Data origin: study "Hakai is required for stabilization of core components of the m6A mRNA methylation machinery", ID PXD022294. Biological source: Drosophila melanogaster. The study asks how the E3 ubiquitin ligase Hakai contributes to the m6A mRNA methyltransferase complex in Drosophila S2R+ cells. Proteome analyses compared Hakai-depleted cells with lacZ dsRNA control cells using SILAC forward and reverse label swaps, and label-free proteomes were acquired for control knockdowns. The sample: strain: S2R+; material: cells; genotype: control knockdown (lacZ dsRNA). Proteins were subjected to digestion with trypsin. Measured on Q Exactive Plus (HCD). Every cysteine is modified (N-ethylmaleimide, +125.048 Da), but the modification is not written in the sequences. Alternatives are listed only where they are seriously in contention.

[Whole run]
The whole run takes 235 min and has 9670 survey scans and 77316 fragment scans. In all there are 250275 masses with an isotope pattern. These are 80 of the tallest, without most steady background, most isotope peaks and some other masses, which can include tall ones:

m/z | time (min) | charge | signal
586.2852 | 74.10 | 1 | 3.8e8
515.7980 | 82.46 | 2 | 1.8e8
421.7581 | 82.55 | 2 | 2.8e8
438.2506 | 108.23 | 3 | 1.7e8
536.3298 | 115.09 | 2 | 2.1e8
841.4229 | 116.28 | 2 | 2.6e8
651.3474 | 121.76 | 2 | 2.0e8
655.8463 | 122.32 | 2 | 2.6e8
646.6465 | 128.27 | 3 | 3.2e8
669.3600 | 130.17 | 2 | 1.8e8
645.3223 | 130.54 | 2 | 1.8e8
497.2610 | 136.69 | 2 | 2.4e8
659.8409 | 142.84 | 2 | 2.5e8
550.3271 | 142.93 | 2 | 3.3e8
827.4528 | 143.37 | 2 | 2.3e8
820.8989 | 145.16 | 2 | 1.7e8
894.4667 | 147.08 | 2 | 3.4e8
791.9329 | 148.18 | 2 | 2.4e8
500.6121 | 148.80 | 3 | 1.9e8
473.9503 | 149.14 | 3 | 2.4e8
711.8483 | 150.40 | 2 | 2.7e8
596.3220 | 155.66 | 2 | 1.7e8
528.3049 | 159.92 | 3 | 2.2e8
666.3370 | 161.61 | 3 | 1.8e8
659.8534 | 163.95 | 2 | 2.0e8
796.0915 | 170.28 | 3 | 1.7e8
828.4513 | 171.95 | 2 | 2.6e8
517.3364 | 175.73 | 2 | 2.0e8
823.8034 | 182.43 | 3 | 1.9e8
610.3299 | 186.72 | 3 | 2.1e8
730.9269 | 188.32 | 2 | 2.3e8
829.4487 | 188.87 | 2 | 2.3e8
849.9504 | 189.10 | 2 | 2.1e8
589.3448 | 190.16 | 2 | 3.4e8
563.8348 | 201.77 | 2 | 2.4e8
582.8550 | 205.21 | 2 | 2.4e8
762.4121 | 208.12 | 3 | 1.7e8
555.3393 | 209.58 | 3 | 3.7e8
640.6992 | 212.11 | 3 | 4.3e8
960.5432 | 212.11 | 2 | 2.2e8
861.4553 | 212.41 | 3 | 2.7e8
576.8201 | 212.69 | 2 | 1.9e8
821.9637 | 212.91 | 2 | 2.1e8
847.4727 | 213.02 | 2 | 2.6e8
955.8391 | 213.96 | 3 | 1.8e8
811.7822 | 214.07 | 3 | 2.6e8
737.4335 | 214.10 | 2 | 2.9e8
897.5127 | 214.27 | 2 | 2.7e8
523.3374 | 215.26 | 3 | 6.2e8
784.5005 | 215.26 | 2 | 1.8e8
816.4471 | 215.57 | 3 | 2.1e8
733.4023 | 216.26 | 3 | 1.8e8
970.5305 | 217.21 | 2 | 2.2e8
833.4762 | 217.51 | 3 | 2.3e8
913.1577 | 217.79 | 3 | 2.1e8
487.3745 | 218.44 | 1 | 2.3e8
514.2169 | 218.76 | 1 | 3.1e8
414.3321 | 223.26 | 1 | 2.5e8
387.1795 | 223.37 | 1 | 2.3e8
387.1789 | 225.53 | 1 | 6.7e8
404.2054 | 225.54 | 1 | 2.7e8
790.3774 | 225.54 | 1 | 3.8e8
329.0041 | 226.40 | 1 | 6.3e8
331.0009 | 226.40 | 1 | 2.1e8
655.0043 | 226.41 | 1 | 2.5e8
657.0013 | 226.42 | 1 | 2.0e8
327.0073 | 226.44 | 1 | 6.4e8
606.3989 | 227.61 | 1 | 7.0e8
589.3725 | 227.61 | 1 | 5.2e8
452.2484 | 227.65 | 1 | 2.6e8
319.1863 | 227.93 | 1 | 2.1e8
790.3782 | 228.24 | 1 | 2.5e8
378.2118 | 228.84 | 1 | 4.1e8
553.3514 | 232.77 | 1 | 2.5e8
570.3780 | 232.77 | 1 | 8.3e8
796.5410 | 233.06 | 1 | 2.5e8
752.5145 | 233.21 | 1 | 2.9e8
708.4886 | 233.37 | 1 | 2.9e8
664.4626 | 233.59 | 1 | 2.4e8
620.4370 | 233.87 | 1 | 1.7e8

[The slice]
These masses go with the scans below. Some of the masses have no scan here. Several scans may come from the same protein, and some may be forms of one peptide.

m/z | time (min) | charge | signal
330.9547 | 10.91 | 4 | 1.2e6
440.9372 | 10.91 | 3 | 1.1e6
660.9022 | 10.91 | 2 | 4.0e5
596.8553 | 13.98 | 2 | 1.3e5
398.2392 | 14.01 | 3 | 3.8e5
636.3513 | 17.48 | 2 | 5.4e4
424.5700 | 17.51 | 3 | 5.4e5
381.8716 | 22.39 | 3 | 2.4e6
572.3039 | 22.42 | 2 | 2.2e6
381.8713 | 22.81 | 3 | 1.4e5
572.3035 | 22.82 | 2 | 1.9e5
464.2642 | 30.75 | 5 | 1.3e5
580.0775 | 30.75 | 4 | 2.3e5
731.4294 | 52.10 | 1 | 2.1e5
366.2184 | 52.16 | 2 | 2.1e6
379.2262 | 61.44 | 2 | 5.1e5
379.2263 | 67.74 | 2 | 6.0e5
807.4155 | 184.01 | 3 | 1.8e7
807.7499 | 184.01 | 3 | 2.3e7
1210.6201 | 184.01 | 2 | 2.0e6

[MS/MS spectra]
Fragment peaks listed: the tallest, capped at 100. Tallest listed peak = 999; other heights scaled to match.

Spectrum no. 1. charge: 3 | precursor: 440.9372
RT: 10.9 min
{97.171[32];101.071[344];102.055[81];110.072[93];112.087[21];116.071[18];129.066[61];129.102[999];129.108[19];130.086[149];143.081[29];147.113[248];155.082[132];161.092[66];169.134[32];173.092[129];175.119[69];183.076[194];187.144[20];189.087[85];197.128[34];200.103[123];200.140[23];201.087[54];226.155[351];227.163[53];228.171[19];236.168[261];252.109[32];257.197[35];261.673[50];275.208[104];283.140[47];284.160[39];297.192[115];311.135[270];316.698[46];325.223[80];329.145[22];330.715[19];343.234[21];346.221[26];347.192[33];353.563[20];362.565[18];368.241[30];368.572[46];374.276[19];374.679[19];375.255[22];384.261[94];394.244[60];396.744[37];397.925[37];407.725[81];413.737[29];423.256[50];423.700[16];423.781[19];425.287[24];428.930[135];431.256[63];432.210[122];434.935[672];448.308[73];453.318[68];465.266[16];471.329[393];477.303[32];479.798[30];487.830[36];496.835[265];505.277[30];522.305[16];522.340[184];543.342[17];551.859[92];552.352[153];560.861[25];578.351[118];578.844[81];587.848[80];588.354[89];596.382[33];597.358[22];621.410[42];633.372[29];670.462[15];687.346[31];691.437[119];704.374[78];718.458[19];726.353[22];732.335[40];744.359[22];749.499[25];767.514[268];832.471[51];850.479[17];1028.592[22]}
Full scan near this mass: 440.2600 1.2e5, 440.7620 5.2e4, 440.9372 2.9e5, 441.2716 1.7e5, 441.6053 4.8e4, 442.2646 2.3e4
Call: EAQPKPAKPVKK
Probability: 0.99
Protein: Bifunctional glutamate/proline--tRNA ligase (GluProRS, P28668)
Fragment ions:
147.113,y1
275.208,y2
374.276,y3
471.329,y4
236.168,y4 2+
670.462,y6
767.514,y7
384.261,y7 2+
448.308,y8 2+
496.835,y9 2+
560.861,y10 2+
596.382,y11 2+
397.925,y11 3+
201.087,b2
329.145,b3
850.479,b8
587.848,b11 2+
129.102,y1-H2O
130.086,y1-NH3
257.197,y2-H2O
453.318,y4-H2O
552.352,y10-NH3 2+
183.076,b2-H2O
311.135,b3-H2O
704.374,b7-H2O
832.471,b8-H2O
465.266,b9-H2O 2+
1028.592,b10-H2O
578.844,b11-H2O 2+
102.055,a1
173.092,a2
434.935,parent-H2O 3+
169.134,internal PV-CO
197.128,internal PV
200.103,internal AQ
200.140,internal AK
226.155,internal PK
228.171,internal VK
297.192,internal KPA
325.223,internal KPV
394.244,internal PKPA
425.287,internal KPAK
522.340,internal PKPAK
621.410,internal PAKPVK
101.071,imm Q
588.354,b11 2+ M+1

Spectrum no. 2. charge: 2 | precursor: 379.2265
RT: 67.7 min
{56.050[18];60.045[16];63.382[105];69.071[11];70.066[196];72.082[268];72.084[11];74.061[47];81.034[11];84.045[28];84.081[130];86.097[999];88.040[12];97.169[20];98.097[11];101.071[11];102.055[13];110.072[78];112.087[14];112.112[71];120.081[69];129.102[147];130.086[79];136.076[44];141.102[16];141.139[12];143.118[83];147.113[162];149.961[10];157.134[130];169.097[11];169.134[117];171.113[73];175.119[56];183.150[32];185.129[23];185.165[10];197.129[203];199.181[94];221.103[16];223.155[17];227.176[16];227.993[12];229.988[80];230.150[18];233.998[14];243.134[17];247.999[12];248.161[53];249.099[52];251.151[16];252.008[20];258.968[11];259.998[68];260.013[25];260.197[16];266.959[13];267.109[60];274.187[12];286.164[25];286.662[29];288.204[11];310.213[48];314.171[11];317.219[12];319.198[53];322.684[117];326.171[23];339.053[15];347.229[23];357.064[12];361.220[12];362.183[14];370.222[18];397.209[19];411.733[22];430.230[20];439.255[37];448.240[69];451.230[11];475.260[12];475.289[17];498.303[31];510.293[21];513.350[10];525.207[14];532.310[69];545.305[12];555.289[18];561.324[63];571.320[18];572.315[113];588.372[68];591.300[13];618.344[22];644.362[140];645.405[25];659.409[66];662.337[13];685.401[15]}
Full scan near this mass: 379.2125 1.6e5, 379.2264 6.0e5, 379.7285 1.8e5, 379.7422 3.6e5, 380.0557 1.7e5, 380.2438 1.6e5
Call: (+26)-LGLEATK
Probability: 0.75
Protein: Bifunctional glutamate/proline--tRNA ligase (GluProRS, P28668), if the peptide is right
Fragment ions:
147.113,y1
248.161,y2
319.198,y3
448.240,y4
561.324,y5
618.344,y6
197.129,b2
310.213,b3
439.255,b4
510.293,b5
129.102,y1-H2O
130.086,y1-NH3
230.150,y2-H2O
430.230,y4-H2O
112.112,a1
169.134,a2
370.222,parent-H2O 2+
314.171,internal LEA
74.061,imm T
84.045,imm E-H2O
84.081,imm K-NH3
86.097,imm L/I
102.055,imm E

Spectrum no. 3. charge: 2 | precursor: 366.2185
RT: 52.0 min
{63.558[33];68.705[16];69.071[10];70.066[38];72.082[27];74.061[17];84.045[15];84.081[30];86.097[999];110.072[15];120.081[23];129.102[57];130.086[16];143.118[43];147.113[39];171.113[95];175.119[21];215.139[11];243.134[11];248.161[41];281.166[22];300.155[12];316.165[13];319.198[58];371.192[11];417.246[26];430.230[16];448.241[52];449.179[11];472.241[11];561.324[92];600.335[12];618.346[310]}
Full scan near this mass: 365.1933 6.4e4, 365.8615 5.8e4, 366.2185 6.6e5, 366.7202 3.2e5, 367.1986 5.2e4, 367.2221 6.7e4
Call: LGLEATK
Probability: 0.99
Protein: Bifunctional glutamate/proline--tRNA ligase (GluProRS, P28668)
Fragment ions:
147.113,y1
248.161,y2
319.198,y3
448.241,y4
561.324,y5
281.166,y5 2+
618.346,y6
171.113,b2
129.102,y1-H2O
130.086,y1-NH3
430.230,y4-H2O
600.335,y6-H2O
143.118,a2
215.139,internal LE-CO
243.134,internal LE
300.155,internal GLE
371.192,internal GLEA
74.061,imm T
84.045,imm E-H2O
84.081,imm K-NH3
86.097,imm L/I

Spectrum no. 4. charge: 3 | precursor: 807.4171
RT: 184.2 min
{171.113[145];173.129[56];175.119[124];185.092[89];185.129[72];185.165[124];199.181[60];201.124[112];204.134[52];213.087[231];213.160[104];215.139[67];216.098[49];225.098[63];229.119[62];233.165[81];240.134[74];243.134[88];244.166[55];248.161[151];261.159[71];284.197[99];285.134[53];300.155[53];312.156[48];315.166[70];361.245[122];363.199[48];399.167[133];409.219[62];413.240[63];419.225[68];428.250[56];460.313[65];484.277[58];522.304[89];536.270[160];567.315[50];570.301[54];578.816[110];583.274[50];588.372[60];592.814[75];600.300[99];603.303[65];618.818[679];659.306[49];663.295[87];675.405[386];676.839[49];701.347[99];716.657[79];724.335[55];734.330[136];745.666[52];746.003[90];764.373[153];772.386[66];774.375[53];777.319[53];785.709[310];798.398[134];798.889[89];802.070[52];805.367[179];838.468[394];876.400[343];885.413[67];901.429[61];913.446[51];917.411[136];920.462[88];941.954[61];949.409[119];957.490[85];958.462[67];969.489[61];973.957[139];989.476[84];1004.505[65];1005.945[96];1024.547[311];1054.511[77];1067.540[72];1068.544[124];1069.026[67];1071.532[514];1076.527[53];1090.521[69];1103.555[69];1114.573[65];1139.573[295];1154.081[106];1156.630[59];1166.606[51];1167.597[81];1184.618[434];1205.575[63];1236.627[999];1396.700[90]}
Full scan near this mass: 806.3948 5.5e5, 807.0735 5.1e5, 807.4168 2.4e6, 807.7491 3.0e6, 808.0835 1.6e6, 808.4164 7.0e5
Call: LGLEATKEDNLPDWYSQVITK
Probability: 0.99
Protein: Bifunctional glutamate/proline--tRNA ligase (GluProRS, P28668)
Fragment ions:
248.161,y2
361.245,y3
460.313,y4
588.372,y5
675.405,y6
838.468,y7
1024.547,y8
1139.573,y9
1236.627,y10
618.818,y10 2+
1004.505,y17 2+
1069.026,y18 2+
1154.081,y20 2+
171.113,b2
284.197,b3
413.240,b4
484.277,b5
957.490,b9
1071.532,b10
536.270,b10 2+
1184.618,b11
592.814,b11 2+
1396.700,b13
567.315,b6-H2O
1054.511,b10-NH3
1166.606,b11-H2O
1167.597,b11-NH3
185.092,internal PD-CO
185.165,internal VI-CO
213.087,internal PD
213.160,internal VI
215.139,internal IT
216.098,internal SQ
243.134,internal LE
300.155,internal GLE
315.166,internal SQV
399.167,internal PDW
428.250,internal SQVI
777.319,internal PDWYSQ

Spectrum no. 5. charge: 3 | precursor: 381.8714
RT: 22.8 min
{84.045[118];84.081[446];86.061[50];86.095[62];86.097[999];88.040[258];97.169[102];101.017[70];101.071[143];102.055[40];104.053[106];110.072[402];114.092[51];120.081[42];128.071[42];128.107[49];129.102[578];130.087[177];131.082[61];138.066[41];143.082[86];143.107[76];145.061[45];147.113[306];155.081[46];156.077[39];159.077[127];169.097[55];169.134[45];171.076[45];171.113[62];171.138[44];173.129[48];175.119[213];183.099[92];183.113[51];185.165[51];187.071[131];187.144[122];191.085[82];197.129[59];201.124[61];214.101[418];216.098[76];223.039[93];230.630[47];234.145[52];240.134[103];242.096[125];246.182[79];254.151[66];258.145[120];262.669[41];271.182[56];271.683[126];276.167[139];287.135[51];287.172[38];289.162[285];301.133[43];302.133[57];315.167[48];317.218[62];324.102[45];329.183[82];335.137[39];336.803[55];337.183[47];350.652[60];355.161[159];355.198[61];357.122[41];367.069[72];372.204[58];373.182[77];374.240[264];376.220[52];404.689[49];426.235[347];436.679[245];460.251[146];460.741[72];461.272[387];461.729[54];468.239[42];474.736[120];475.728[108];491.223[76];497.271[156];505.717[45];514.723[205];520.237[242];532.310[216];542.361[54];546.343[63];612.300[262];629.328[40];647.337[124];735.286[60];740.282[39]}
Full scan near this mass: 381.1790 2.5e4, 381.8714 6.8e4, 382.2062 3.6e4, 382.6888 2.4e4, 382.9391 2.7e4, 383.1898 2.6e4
Call: KEPAADASGAVK
Probability: 0.99
Protein: Bifunctional glutamate/proline--tRNA ligase (GluProRS, P28668)
Fragment ions:
147.113,y1
246.182,y2
317.218,y3
374.240,y4
461.272,y5
532.310,y6
647.337,y7
258.145,b2
355.198,b3
426.235,b4
497.271,b5
612.300,b6
129.102,y1-H2O
130.087,y1-NH3
629.328,y7-H2O
315.167,y7-H2O 2+
240.134,b2-H2O
169.097,b3-H2O 2+
216.098,internal ASG
287.135,internal ASGA
355.161,internal PAAD
84.045,imm E-H2O
84.081,imm K-NH3
88.040,imm D
102.055,imm E

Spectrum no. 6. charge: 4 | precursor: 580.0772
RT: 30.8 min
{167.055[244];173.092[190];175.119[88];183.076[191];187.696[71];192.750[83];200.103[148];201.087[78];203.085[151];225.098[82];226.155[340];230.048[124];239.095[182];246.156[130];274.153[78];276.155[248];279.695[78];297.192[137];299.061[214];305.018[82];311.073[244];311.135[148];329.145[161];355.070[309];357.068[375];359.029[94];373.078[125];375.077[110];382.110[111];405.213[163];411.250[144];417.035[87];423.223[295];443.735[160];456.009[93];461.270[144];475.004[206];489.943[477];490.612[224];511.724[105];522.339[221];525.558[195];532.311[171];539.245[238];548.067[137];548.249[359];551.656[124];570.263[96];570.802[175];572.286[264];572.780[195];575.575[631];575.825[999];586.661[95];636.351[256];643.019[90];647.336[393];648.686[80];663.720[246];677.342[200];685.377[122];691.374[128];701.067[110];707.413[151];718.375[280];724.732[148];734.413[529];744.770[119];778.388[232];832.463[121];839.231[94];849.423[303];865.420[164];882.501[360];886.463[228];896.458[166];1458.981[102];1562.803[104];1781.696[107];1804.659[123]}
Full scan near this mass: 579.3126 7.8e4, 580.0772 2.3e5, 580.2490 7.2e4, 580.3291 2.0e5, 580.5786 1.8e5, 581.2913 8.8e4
Relative to scan 1, the neutral mass is about 996.49 Da heavier. Recurring here: that scan's b2 and b3. Moved by the same mass, divided by the ion's charge: scan 1's y4 2+ to 734.413 (y15 2+ here), y7 2+ to 882.501 (y18 2+ here).
Call: EAQPKPAKPVKKEPAADASGAVK
Probability: 0.99
Protein: Bifunctional glutamate/proline--tRNA ligase (GluProRS, P28668)
Fragment ions:
461.270,y5
532.311,y6
647.336,y7
718.375,y8
886.463,y10
443.735,y10 2+
636.351,y13 2+
734.413,y15 2+
489.943,y15 3+
882.501,y18 2+
663.720,y20 3+
201.087,b2
329.145,b3
648.686,b19 3+
691.374,b21 3+
183.076,b2-H2O
311.135,b3-H2O
832.463,b8-H2O
707.413,b13-H2O 2+
173.092,a2
575.575,parent-H2O 4+
575.825,parent-NH3 4+
297.192,internal KPA
522.339,internal PKPAK

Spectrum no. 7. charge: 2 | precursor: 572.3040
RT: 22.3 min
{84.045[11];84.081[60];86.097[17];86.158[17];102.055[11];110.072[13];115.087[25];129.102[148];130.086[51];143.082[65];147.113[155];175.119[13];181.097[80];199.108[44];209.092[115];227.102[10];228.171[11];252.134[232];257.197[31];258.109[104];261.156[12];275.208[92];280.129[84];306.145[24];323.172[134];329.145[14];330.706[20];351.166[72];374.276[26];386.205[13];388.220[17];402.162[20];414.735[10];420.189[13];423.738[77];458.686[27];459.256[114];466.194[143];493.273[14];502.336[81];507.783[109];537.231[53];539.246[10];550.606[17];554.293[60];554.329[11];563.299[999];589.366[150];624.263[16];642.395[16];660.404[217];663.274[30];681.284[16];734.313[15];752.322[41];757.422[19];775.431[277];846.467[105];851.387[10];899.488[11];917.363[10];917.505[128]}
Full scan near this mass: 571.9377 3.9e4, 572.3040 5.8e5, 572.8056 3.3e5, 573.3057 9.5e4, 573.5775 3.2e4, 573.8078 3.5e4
Call: EPAADASGAVKK
Probability: 0.99
Protein: Bifunctional glutamate/proline--tRNA ligase (GluProRS, P28668)
Fragment ions:
147.113,y1
275.208,y2
374.276,y3
502.336,y5
589.366,y6
660.404,y7
330.706,y7 2+
775.431,y8
388.220,y8 2+
846.467,y9
423.738,y9 2+
917.505,y10
459.256,y10 2+
507.783,y11 2+
227.102,b2
129.102,y1-H2O
130.086,y1-NH3
257.197,y2-H2O
642.395,y7-H2O
757.422,y8-H2O
414.735,y9-H2O 2+
899.488,y10-H2O
209.092,b2-H2O
280.129,b3-H2O
351.166,b4-H2O
466.194,b5-H2O
537.231,b6-H2O
624.263,b7-H2O
681.284,b8-H2O
752.322,b9-H2O
851.387,b10-H2O
102.055,a1
199.108,a2
563.299,parent-H2O 2+
115.087,internal AA-CO
143.082,internal AA
228.171,internal VK
258.109,internal AAD
329.145,internal AADA
84.045,imm E-H2O
84.081,imm K-NH3

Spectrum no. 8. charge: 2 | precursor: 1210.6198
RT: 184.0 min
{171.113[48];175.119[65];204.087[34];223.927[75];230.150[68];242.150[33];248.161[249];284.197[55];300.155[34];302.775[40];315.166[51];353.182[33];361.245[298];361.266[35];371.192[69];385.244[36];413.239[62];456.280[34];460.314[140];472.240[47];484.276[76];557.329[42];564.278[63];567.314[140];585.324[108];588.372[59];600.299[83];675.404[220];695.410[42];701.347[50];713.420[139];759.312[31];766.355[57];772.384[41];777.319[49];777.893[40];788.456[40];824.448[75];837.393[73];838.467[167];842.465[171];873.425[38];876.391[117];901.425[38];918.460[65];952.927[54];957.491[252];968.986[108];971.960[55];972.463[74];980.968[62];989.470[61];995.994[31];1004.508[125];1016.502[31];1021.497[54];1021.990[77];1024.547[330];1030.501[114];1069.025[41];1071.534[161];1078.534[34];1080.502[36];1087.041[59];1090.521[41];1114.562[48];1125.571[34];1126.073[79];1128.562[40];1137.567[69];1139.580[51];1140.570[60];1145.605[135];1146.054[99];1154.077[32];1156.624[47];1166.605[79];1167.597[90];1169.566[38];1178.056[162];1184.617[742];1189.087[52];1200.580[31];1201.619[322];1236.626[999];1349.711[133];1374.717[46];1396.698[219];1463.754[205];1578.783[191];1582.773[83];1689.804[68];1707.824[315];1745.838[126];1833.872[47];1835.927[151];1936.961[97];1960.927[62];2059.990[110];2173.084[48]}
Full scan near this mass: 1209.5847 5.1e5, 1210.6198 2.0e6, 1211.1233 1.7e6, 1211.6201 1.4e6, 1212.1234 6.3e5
Same neutral mass as scan 4, in a different charge state and at about the same time. Shared peaks include that scan's y6, y7, y8, y9, y10, y17 2+, y18 2+ and y20 2+.
Call: LGLEATKEDNLPDWYSQVITK
Probability: 0.99
Protein: Bifunctional glutamate/proline--tRNA ligase (GluProRS, P28668)
Fragment ions:
248.161,y2
361.245,y3
460.314,y4
588.372,y5
675.404,y6
838.467,y7
1024.547,y8
1139.580,y9
1236.626,y10
1349.711,y11
1463.754,y12
1578.783,y13
1707.824,y14
1835.927,y15
918.460,y15 2+
1936.961,y16
968.986,y16 2+
1004.508,y17 2+
1069.025,y18 2+
1125.571,y19 2+
1154.077,y20 2+
171.113,b2
284.197,b3
413.239,b4
484.276,b5
585.324,b6
713.420,b7
842.465,b8
957.491,b9
1071.534,b10
1184.617,b11
1396.698,b13
1582.773,b14
1745.838,b15
873.425,b15 2+
1960.927,b17
980.968,b17 2+
2059.990,b18
1030.501,b18 2+
2173.084,b19
1087.041,b19 2+
1137.567,b20 2+
230.150,y2-H2O
1689.804,y14-H2O
995.994,y17-NH3 2+
567.314,b6-H2O
695.410,b7-H2O
824.448,b8-H2O
1166.605,b11-H2O
1167.597,b11-NH3
971.960,b17-H2O 2+
972.463,b17-NH3 2+
1021.497,b18-H2O 2+
1021.990,b18-NH3 2+
1078.534,b19-NH3 2+
1128.562,b20-H2O 2+
385.244,a4
456.280,a5
557.329,a6
1156.624,a11
1201.619,parent-H2O 2+
300.155,internal GLE
315.166,internal SQV
371.192,internal GLEA
777.319,internal PDWYSQ
1126.073,y19 2+ M+1

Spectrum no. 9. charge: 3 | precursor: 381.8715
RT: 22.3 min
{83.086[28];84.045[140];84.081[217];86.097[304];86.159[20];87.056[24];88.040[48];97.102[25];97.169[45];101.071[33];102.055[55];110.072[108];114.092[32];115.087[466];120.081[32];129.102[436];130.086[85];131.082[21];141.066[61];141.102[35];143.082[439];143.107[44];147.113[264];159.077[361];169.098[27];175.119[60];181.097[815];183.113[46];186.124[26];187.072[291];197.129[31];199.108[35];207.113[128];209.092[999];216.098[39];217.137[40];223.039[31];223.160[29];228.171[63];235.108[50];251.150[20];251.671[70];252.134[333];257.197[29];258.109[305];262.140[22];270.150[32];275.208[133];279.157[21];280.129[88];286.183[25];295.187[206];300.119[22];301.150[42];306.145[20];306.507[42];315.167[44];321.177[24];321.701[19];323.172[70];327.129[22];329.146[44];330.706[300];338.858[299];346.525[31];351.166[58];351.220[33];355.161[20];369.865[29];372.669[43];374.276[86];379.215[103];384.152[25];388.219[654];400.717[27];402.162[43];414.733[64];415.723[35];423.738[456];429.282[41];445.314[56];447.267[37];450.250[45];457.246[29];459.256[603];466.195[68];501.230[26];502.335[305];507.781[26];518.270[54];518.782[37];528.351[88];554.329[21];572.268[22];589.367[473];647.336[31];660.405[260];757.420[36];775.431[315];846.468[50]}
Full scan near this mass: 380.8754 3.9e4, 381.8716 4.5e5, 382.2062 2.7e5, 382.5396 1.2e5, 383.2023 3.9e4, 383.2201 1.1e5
Same neutral mass as scan 7, at another charge and at about the same time. Recurring here: scan 7's y7, y7 2+, y8, y8 2+, y9, y9 2+, y10 2+ and y11 2+.
Call: EPAADASGAVKK
Probability: 0.99
Protein: Bifunctional glutamate/proline--tRNA ligase (GluProRS, P28668)
Fragment ions:
147.113,y1
275.208,y2
374.276,y3
445.314,y4
223.160,y4 2+
502.335,y5
251.671,y5 2+
589.367,y6
295.187,y6 2+
660.405,y7
330.706,y7 2+
775.431,y8
388.219,y8 2+
846.468,y9
423.738,y9 2+
459.256,y10 2+
306.507,y10 3+
507.781,y11 2+
338.858,y11 3+
129.102,y1-H2O
130.086,y1-NH3
257.197,y2-H2O
286.183,y6-H2O 2+
321.701,y7-H2O 2+
757.420,y8-H2O
379.215,y8-H2O 2+
414.733,y9-H2O 2+
450.250,y10-H2O 2+
209.092,b2-H2O
280.129,b3-H2O
351.166,b4-H2O
466.195,b5-H2O
102.055,a1
199.108,a2
115.087,internal AA-CO
131.082,internal AS-CO
141.066,internal AS-H2O
141.102,internal PA-CO
143.082,internal AA
159.077,internal AS
169.098,internal PA
187.072,internal AD
216.098,internal ASG
228.171,internal VK
258.109,internal AAD
315.167,internal SGAV
329.146,internal AADA
355.161,internal PAAD
84.045,imm E-H2O
84.081,imm K-NH3
88.040,imm D

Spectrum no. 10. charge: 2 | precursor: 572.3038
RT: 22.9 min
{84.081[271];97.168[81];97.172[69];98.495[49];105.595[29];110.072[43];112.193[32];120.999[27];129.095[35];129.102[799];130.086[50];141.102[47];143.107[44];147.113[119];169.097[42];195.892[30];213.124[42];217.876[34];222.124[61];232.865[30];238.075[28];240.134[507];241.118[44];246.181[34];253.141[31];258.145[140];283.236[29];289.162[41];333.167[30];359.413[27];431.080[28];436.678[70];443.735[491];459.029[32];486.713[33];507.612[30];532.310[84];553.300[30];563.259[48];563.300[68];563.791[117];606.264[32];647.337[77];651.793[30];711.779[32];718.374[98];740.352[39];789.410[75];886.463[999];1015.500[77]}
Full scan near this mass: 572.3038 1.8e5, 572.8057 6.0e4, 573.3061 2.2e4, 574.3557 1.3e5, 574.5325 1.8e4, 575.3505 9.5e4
The same neutral mass as scan 5, at another charge and at about the same time. Shared peaks include scan 5's b2, y1, y2, y6 and y7.
Call: KEPAADASGAVK
Probability: 0.99
Protein: Bifunctional glutamate/proline--tRNA ligase (GluProRS, P28668)
Fragment ions:
147.113,y1
246.181,y2
532.310,y6
647.337,y7
718.374,y8
789.410,y9
886.463,y10
443.735,y10 2+
1015.500,y11
258.145,b2
129.102,y1-H2O
130.086,y1-NH3
240.134,b2-H2O
241.118,b2-NH3
333.167,b7-H2O 2+
563.300,parent-H2O 2+
563.791,parent-NH3 2+
141.102,internal PA-CO
169.097,internal PA
84.081,imm K-NH3

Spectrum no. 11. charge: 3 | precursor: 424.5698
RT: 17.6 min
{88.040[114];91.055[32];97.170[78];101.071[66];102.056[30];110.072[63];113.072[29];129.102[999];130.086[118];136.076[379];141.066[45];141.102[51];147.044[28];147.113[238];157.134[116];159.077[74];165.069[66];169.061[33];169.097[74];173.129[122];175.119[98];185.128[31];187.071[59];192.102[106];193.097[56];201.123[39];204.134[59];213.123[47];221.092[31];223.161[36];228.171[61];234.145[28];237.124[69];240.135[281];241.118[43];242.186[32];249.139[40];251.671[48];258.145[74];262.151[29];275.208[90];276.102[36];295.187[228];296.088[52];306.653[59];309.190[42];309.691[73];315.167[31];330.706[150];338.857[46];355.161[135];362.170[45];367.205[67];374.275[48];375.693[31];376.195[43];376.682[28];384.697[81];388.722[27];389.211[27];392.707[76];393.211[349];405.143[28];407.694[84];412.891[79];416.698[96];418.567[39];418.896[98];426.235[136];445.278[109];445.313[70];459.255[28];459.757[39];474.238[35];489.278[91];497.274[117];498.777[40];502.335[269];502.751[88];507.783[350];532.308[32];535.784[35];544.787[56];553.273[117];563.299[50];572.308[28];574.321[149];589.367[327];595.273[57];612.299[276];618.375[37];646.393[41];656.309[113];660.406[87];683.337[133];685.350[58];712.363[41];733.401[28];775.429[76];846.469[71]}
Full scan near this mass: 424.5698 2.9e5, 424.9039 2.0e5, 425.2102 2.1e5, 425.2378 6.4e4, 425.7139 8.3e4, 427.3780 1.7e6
Relative to scan 7, this peptide measures about 128.09 Da heavier. Shared peaks include that scan's y5, y6, y7, y7 2+, y8, y9, y10 2+ and y11 2+.
Call: KEPAADASGAVKK
Probability: 0.99
Protein: Bifunctional glutamate/proline--tRNA ligase (GluProRS, P28668)
Fragment ions:
147.113,y1
275.208,y2
374.275,y3
445.313,y4
223.161,y4 2+
502.335,y5
251.671,y5 2+
589.367,y6
295.187,y6 2+
660.406,y7
330.706,y7 2+
775.429,y8
846.469,y9
459.255,y10 2+
507.783,y11 2+
338.857,y11 3+
572.308,y12 2+
258.145,b2
426.235,b4
497.274,b5
249.139,b5 2+
612.299,b6
306.653,b6 2+
683.337,b7
563.299,b12 2+
129.102,y1-H2O
130.086,y1-NH3
498.777,y11-H2O 2+
240.135,b2-H2O
241.118,b2-NH3
169.097,b3-H2O 2+
595.273,b6-NH3
376.682,b8-H2O 2+
418.567,parent-H2O 3+
418.896,parent-NH3 3+
141.066,internal AS-H2O
159.077,internal AS
187.071,internal AD
228.171,internal VK
315.167,internal SGAV
355.161,internal PAAD
88.040,imm D
102.056,imm E

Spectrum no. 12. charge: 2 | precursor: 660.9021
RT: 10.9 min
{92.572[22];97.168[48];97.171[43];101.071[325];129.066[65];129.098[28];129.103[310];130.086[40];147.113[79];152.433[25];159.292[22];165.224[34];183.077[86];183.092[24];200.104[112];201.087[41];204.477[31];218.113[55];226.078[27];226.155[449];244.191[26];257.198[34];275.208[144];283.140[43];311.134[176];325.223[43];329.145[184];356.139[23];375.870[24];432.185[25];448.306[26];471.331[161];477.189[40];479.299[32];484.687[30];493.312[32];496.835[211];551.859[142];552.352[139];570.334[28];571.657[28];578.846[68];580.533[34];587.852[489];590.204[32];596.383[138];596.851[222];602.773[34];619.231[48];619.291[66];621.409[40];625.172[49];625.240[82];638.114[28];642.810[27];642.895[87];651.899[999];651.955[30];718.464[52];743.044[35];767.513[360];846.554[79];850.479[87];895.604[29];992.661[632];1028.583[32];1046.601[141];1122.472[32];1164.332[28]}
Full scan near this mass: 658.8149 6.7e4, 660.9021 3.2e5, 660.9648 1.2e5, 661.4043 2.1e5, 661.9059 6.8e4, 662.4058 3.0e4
Same neutral mass as scan 1, in a different charge state and at about the same time. Shared peaks include scan 1's b11 2+, y1, y2, y4, y7, y8 2+, y9 2+ and y11 2+.
Call: EAQPKPAKPVKK
Probability: 0.99
Protein: Bifunctional glutamate/proline--tRNA ligase (GluProRS, P28668)
Fragment ions:
147.113,y1
275.208,y2
471.331,y4
767.513,y7
895.604,y8
448.306,y8 2+
992.661,y9
496.835,y9 2+
596.383,y11 2+
201.087,b2
329.145,b3
850.479,b8
1046.601,b10
587.852,b11 2+
129.103,y1-H2O
130.086,y1-NH3
257.198,y2-H2O
552.352,y10-NH3 2+
183.077,b2-H2O
311.134,b3-H2O
1028.583,b10-H2O
578.846,b11-H2O 2+
651.899,parent-H2O 2+
200.104,internal AQ
226.155,internal PK
325.223,internal KPV
493.312,internal PAKPV
621.409,internal PAKPVK
101.071,imm Q

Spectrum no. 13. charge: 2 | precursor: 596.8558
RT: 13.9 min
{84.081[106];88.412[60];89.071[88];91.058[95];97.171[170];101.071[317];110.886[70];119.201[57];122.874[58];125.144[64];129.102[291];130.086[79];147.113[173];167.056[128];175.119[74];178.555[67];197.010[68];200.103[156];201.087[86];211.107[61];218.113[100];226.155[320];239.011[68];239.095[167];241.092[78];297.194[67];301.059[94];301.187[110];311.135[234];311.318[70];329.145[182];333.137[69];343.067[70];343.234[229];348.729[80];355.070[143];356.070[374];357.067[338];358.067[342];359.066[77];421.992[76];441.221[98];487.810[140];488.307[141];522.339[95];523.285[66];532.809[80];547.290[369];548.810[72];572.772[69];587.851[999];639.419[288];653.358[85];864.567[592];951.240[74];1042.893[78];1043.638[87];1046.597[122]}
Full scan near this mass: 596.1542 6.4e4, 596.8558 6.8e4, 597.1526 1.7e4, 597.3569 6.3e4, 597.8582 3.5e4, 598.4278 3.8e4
Against scan 12, this peptide measures about 128.09 Da lighter. Shared peaks include that scan's b2, b3, b10 and y1. Moved by the same mass: that scan's y4 to 343.234 (y3 here), y7 to 639.419 (y6 here), y9 to 864.567 (y8 here).
Call: EAQPKPAKPVK
Probability: 0.98
Protein: Bifunctional glutamate/proline--tRNA ligase (GluProRS, P28668)
Fragment ions:
147.113,y1
343.234,y3
639.419,y6
864.567,y8
201.087,b2
329.145,b3
1046.597,b10
129.102,y1-H2O
130.086,y1-NH3
488.307,y9-NH3 2+
311.135,b3-H2O
587.851,parent-H2O 2+
297.194,internal KPA
522.339,internal PKPAK
84.081,imm K-NH3
101.071,imm Q

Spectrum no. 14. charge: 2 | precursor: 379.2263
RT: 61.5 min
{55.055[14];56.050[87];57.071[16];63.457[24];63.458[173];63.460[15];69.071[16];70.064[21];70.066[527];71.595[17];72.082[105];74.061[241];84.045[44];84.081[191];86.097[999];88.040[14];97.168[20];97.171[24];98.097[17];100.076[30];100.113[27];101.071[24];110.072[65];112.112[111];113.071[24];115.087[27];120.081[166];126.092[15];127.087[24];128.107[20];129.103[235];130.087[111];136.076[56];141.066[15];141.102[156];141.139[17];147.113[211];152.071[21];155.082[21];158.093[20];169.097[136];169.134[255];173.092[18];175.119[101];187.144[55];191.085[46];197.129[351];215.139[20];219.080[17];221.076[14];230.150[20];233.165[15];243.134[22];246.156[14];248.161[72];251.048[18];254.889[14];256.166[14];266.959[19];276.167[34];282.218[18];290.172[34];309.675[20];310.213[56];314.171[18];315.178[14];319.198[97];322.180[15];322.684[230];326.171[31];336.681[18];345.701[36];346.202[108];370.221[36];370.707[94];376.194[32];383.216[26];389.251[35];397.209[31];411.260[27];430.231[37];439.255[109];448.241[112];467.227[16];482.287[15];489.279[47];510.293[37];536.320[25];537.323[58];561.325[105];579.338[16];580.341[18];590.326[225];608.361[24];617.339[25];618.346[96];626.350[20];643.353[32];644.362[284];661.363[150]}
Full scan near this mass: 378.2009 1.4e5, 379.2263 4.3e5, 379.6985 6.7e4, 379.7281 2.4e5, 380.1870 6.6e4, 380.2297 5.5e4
Against scan 3, this peptide measures about 26.02 Da heavier. Shared peaks include scan 3's y1, y2, y3, y4, y5 and y6. Shifted by that mass: scan 3's b2 to 197.129.
Call: (+26)-LGLEATK
Probability: 0.75
Protein: Bifunctional glutamate/proline--tRNA ligase (GluProRS, P28668), if the peptide is right
Fragment ions:
147.113,y1
248.161,y2
319.198,y3
448.241,y4
561.325,y5
618.346,y6
309.675,y6 2+
197.129,b2
310.213,b3
439.255,b4
510.293,b5
129.103,y1-H2O
130.087,y1-NH3
230.150,y2-H2O
430.231,y4-H2O
112.112,a1
169.134,a2
282.218,a3
411.260,a4
370.221,parent-H2O 2+
314.171,internal LEA
74.061,imm T
84.045,imm E-H2O
84.081,imm K-NH3
86.097,imm L/I

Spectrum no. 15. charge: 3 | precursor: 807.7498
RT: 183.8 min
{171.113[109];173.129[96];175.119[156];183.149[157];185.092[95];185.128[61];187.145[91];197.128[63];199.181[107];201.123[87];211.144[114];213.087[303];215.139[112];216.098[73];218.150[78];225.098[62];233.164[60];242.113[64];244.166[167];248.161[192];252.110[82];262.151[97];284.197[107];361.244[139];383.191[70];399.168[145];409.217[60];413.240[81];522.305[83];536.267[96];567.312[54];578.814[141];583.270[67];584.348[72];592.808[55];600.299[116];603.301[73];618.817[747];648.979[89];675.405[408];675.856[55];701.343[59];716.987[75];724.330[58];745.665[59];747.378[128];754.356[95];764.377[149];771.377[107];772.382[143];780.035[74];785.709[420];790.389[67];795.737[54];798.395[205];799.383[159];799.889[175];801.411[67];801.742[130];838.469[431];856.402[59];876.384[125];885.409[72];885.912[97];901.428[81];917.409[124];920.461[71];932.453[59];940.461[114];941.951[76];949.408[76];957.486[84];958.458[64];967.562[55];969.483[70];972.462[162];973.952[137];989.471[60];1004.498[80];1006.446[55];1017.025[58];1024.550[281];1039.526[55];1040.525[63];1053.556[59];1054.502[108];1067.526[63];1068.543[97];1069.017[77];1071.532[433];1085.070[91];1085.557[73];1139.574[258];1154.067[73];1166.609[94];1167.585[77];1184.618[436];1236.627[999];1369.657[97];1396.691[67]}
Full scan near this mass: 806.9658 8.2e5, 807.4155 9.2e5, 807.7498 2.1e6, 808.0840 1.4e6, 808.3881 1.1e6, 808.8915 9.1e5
Call: LGLEATKEDNLPDWYSQVITK with an M+1 precursor
Probability: 0.99
Protein: Bifunctional glutamate/proline--tRNA ligase (GluProRS, P28668)
Fragment ions:
248.161,y2
361.244,y3
675.405,y6
838.469,y7
1024.550,y8
1139.574,y9
1236.627,y10
618.817,y10 2+
1004.498,y17 2+
1069.017,y18 2+
171.113,b2
284.197,b3
413.240,b4
957.486,b9
1071.532,b10
536.267,b10 2+
1184.618,b11
592.808,b11 2+
1396.691,b13
567.312,b6-H2O
940.461,b9-NH3
1054.502,b10-NH3
1166.609,b11-H2O
1167.585,b11-NH3
972.462,b17-NH3 2+
801.411,parent-H2O 3+
801.742,parent-NH3 3+
183.149,internal LP-CO
185.092,internal PD-CO
187.145,internal IT-CO
197.128,internal IT-H2O
211.144,internal LP
213.087,internal PD
215.139,internal IT
216.098,internal SQ
399.168,internal PDW

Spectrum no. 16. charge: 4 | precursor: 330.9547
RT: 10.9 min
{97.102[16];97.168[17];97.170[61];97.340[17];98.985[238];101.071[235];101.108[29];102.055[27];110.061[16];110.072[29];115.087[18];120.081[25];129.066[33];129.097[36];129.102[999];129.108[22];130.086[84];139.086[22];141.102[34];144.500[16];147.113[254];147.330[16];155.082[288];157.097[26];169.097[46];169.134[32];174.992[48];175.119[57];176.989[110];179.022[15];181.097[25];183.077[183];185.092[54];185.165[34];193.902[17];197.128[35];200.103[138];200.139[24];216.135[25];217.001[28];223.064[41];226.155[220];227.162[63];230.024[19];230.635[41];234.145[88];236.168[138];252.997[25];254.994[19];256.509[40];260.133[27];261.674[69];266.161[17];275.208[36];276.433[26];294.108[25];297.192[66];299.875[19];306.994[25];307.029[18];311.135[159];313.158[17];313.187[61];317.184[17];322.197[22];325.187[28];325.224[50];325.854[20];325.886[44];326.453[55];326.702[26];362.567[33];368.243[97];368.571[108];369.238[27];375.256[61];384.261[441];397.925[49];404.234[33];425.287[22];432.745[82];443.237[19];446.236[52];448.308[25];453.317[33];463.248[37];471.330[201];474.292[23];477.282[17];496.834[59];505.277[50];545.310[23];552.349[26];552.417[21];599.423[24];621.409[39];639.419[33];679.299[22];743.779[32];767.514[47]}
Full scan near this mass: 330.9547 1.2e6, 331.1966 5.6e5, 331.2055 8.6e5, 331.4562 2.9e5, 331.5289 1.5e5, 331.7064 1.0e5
The same neutral mass as scan 12, in a different charge state and at about the same time. Shared peaks include that scan's y1, y2, y4, y7, y8 2+ and y9 2+.
Call: EAQPKPAKPVKK
Probability: 0.99
Protein: Bifunctional glutamate/proline--tRNA ligase (GluProRS, P28668)
Fragment ions:
147.113,y1
275.208,y2
471.330,y4
236.168,y4 2+
599.423,y5
767.514,y7
384.261,y7 2+
256.509,y7 3+
448.308,y8 2+
496.834,y9 2+
397.925,y11 3+
129.102,y1-H2O
130.086,y1-NH3
453.317,y4-H2O
552.349,y10-NH3 2+
183.077,b2-H2O
311.135,b3-H2O
102.055,a1
326.453,parent-H2O 4+
326.702,parent-NH3 4+
297.192,internal KPA
325.224,internal KPV
425.287,internal KPAK
621.409,internal PAKPVK
101.071,imm Q
101.108,imm K

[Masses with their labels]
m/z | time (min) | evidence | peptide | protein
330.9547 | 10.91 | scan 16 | EAQPKPAKPVKK | GluProRS
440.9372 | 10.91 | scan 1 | EAQPKPAKPVKK | GluProRS
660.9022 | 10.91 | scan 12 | EAQPKPAKPVKK | GluProRS
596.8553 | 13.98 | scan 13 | EAQPKPAKPVK | GluProRS
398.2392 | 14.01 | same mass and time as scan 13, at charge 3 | EAQPKPAKPVK | GluProRS
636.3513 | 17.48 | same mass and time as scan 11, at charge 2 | KEPAADASGAVKK | GluProRS
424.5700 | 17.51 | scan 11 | KEPAADASGAVKK | GluProRS
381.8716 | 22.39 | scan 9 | EPAADASGAVKK | GluProRS
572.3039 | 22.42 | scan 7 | EPAADASGAVKK | GluProRS
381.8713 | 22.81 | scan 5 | KEPAADASGAVK | GluProRS
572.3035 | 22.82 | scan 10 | KEPAADASGAVK | GluProRS
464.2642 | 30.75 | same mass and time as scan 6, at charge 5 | EAQPKPAKPVKKEPAADASGAVK | GluProRS
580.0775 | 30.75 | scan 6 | EAQPKPAKPVKKEPAADASGAVK | GluProRS
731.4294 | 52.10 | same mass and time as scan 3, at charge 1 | LGLEATK | GluProRS
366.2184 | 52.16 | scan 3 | LGLEATK | GluProRS
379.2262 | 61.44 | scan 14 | (+26)-LGLEATK (uncertain) | GluProRS, if the peptide is right
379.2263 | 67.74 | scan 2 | (+26)-LGLEATK (uncertain) | GluProRS, if the peptide is right
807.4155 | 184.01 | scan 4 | LGLEATKEDNLPDWYSQVITK | GluProRS
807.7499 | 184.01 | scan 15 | LGLEATKEDNLPDWYSQVITK with an M+1 precursor | GluProRS
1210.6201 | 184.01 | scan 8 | LGLEATKEDNLPDWYSQVITK | GluProRS

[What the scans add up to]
- Scans 1, 3, 4, 5, 6, 7, 8, 9, 10, 11, 12, 13, 15 and 16: 8 peptides of Bifunctional glutamate/proline--tRNA ligase (GluProRS, P28668). These scans cover residues 1188-1211 and 1215-1235 of its 1714 residues. Scans 2 and 14 may belong here too.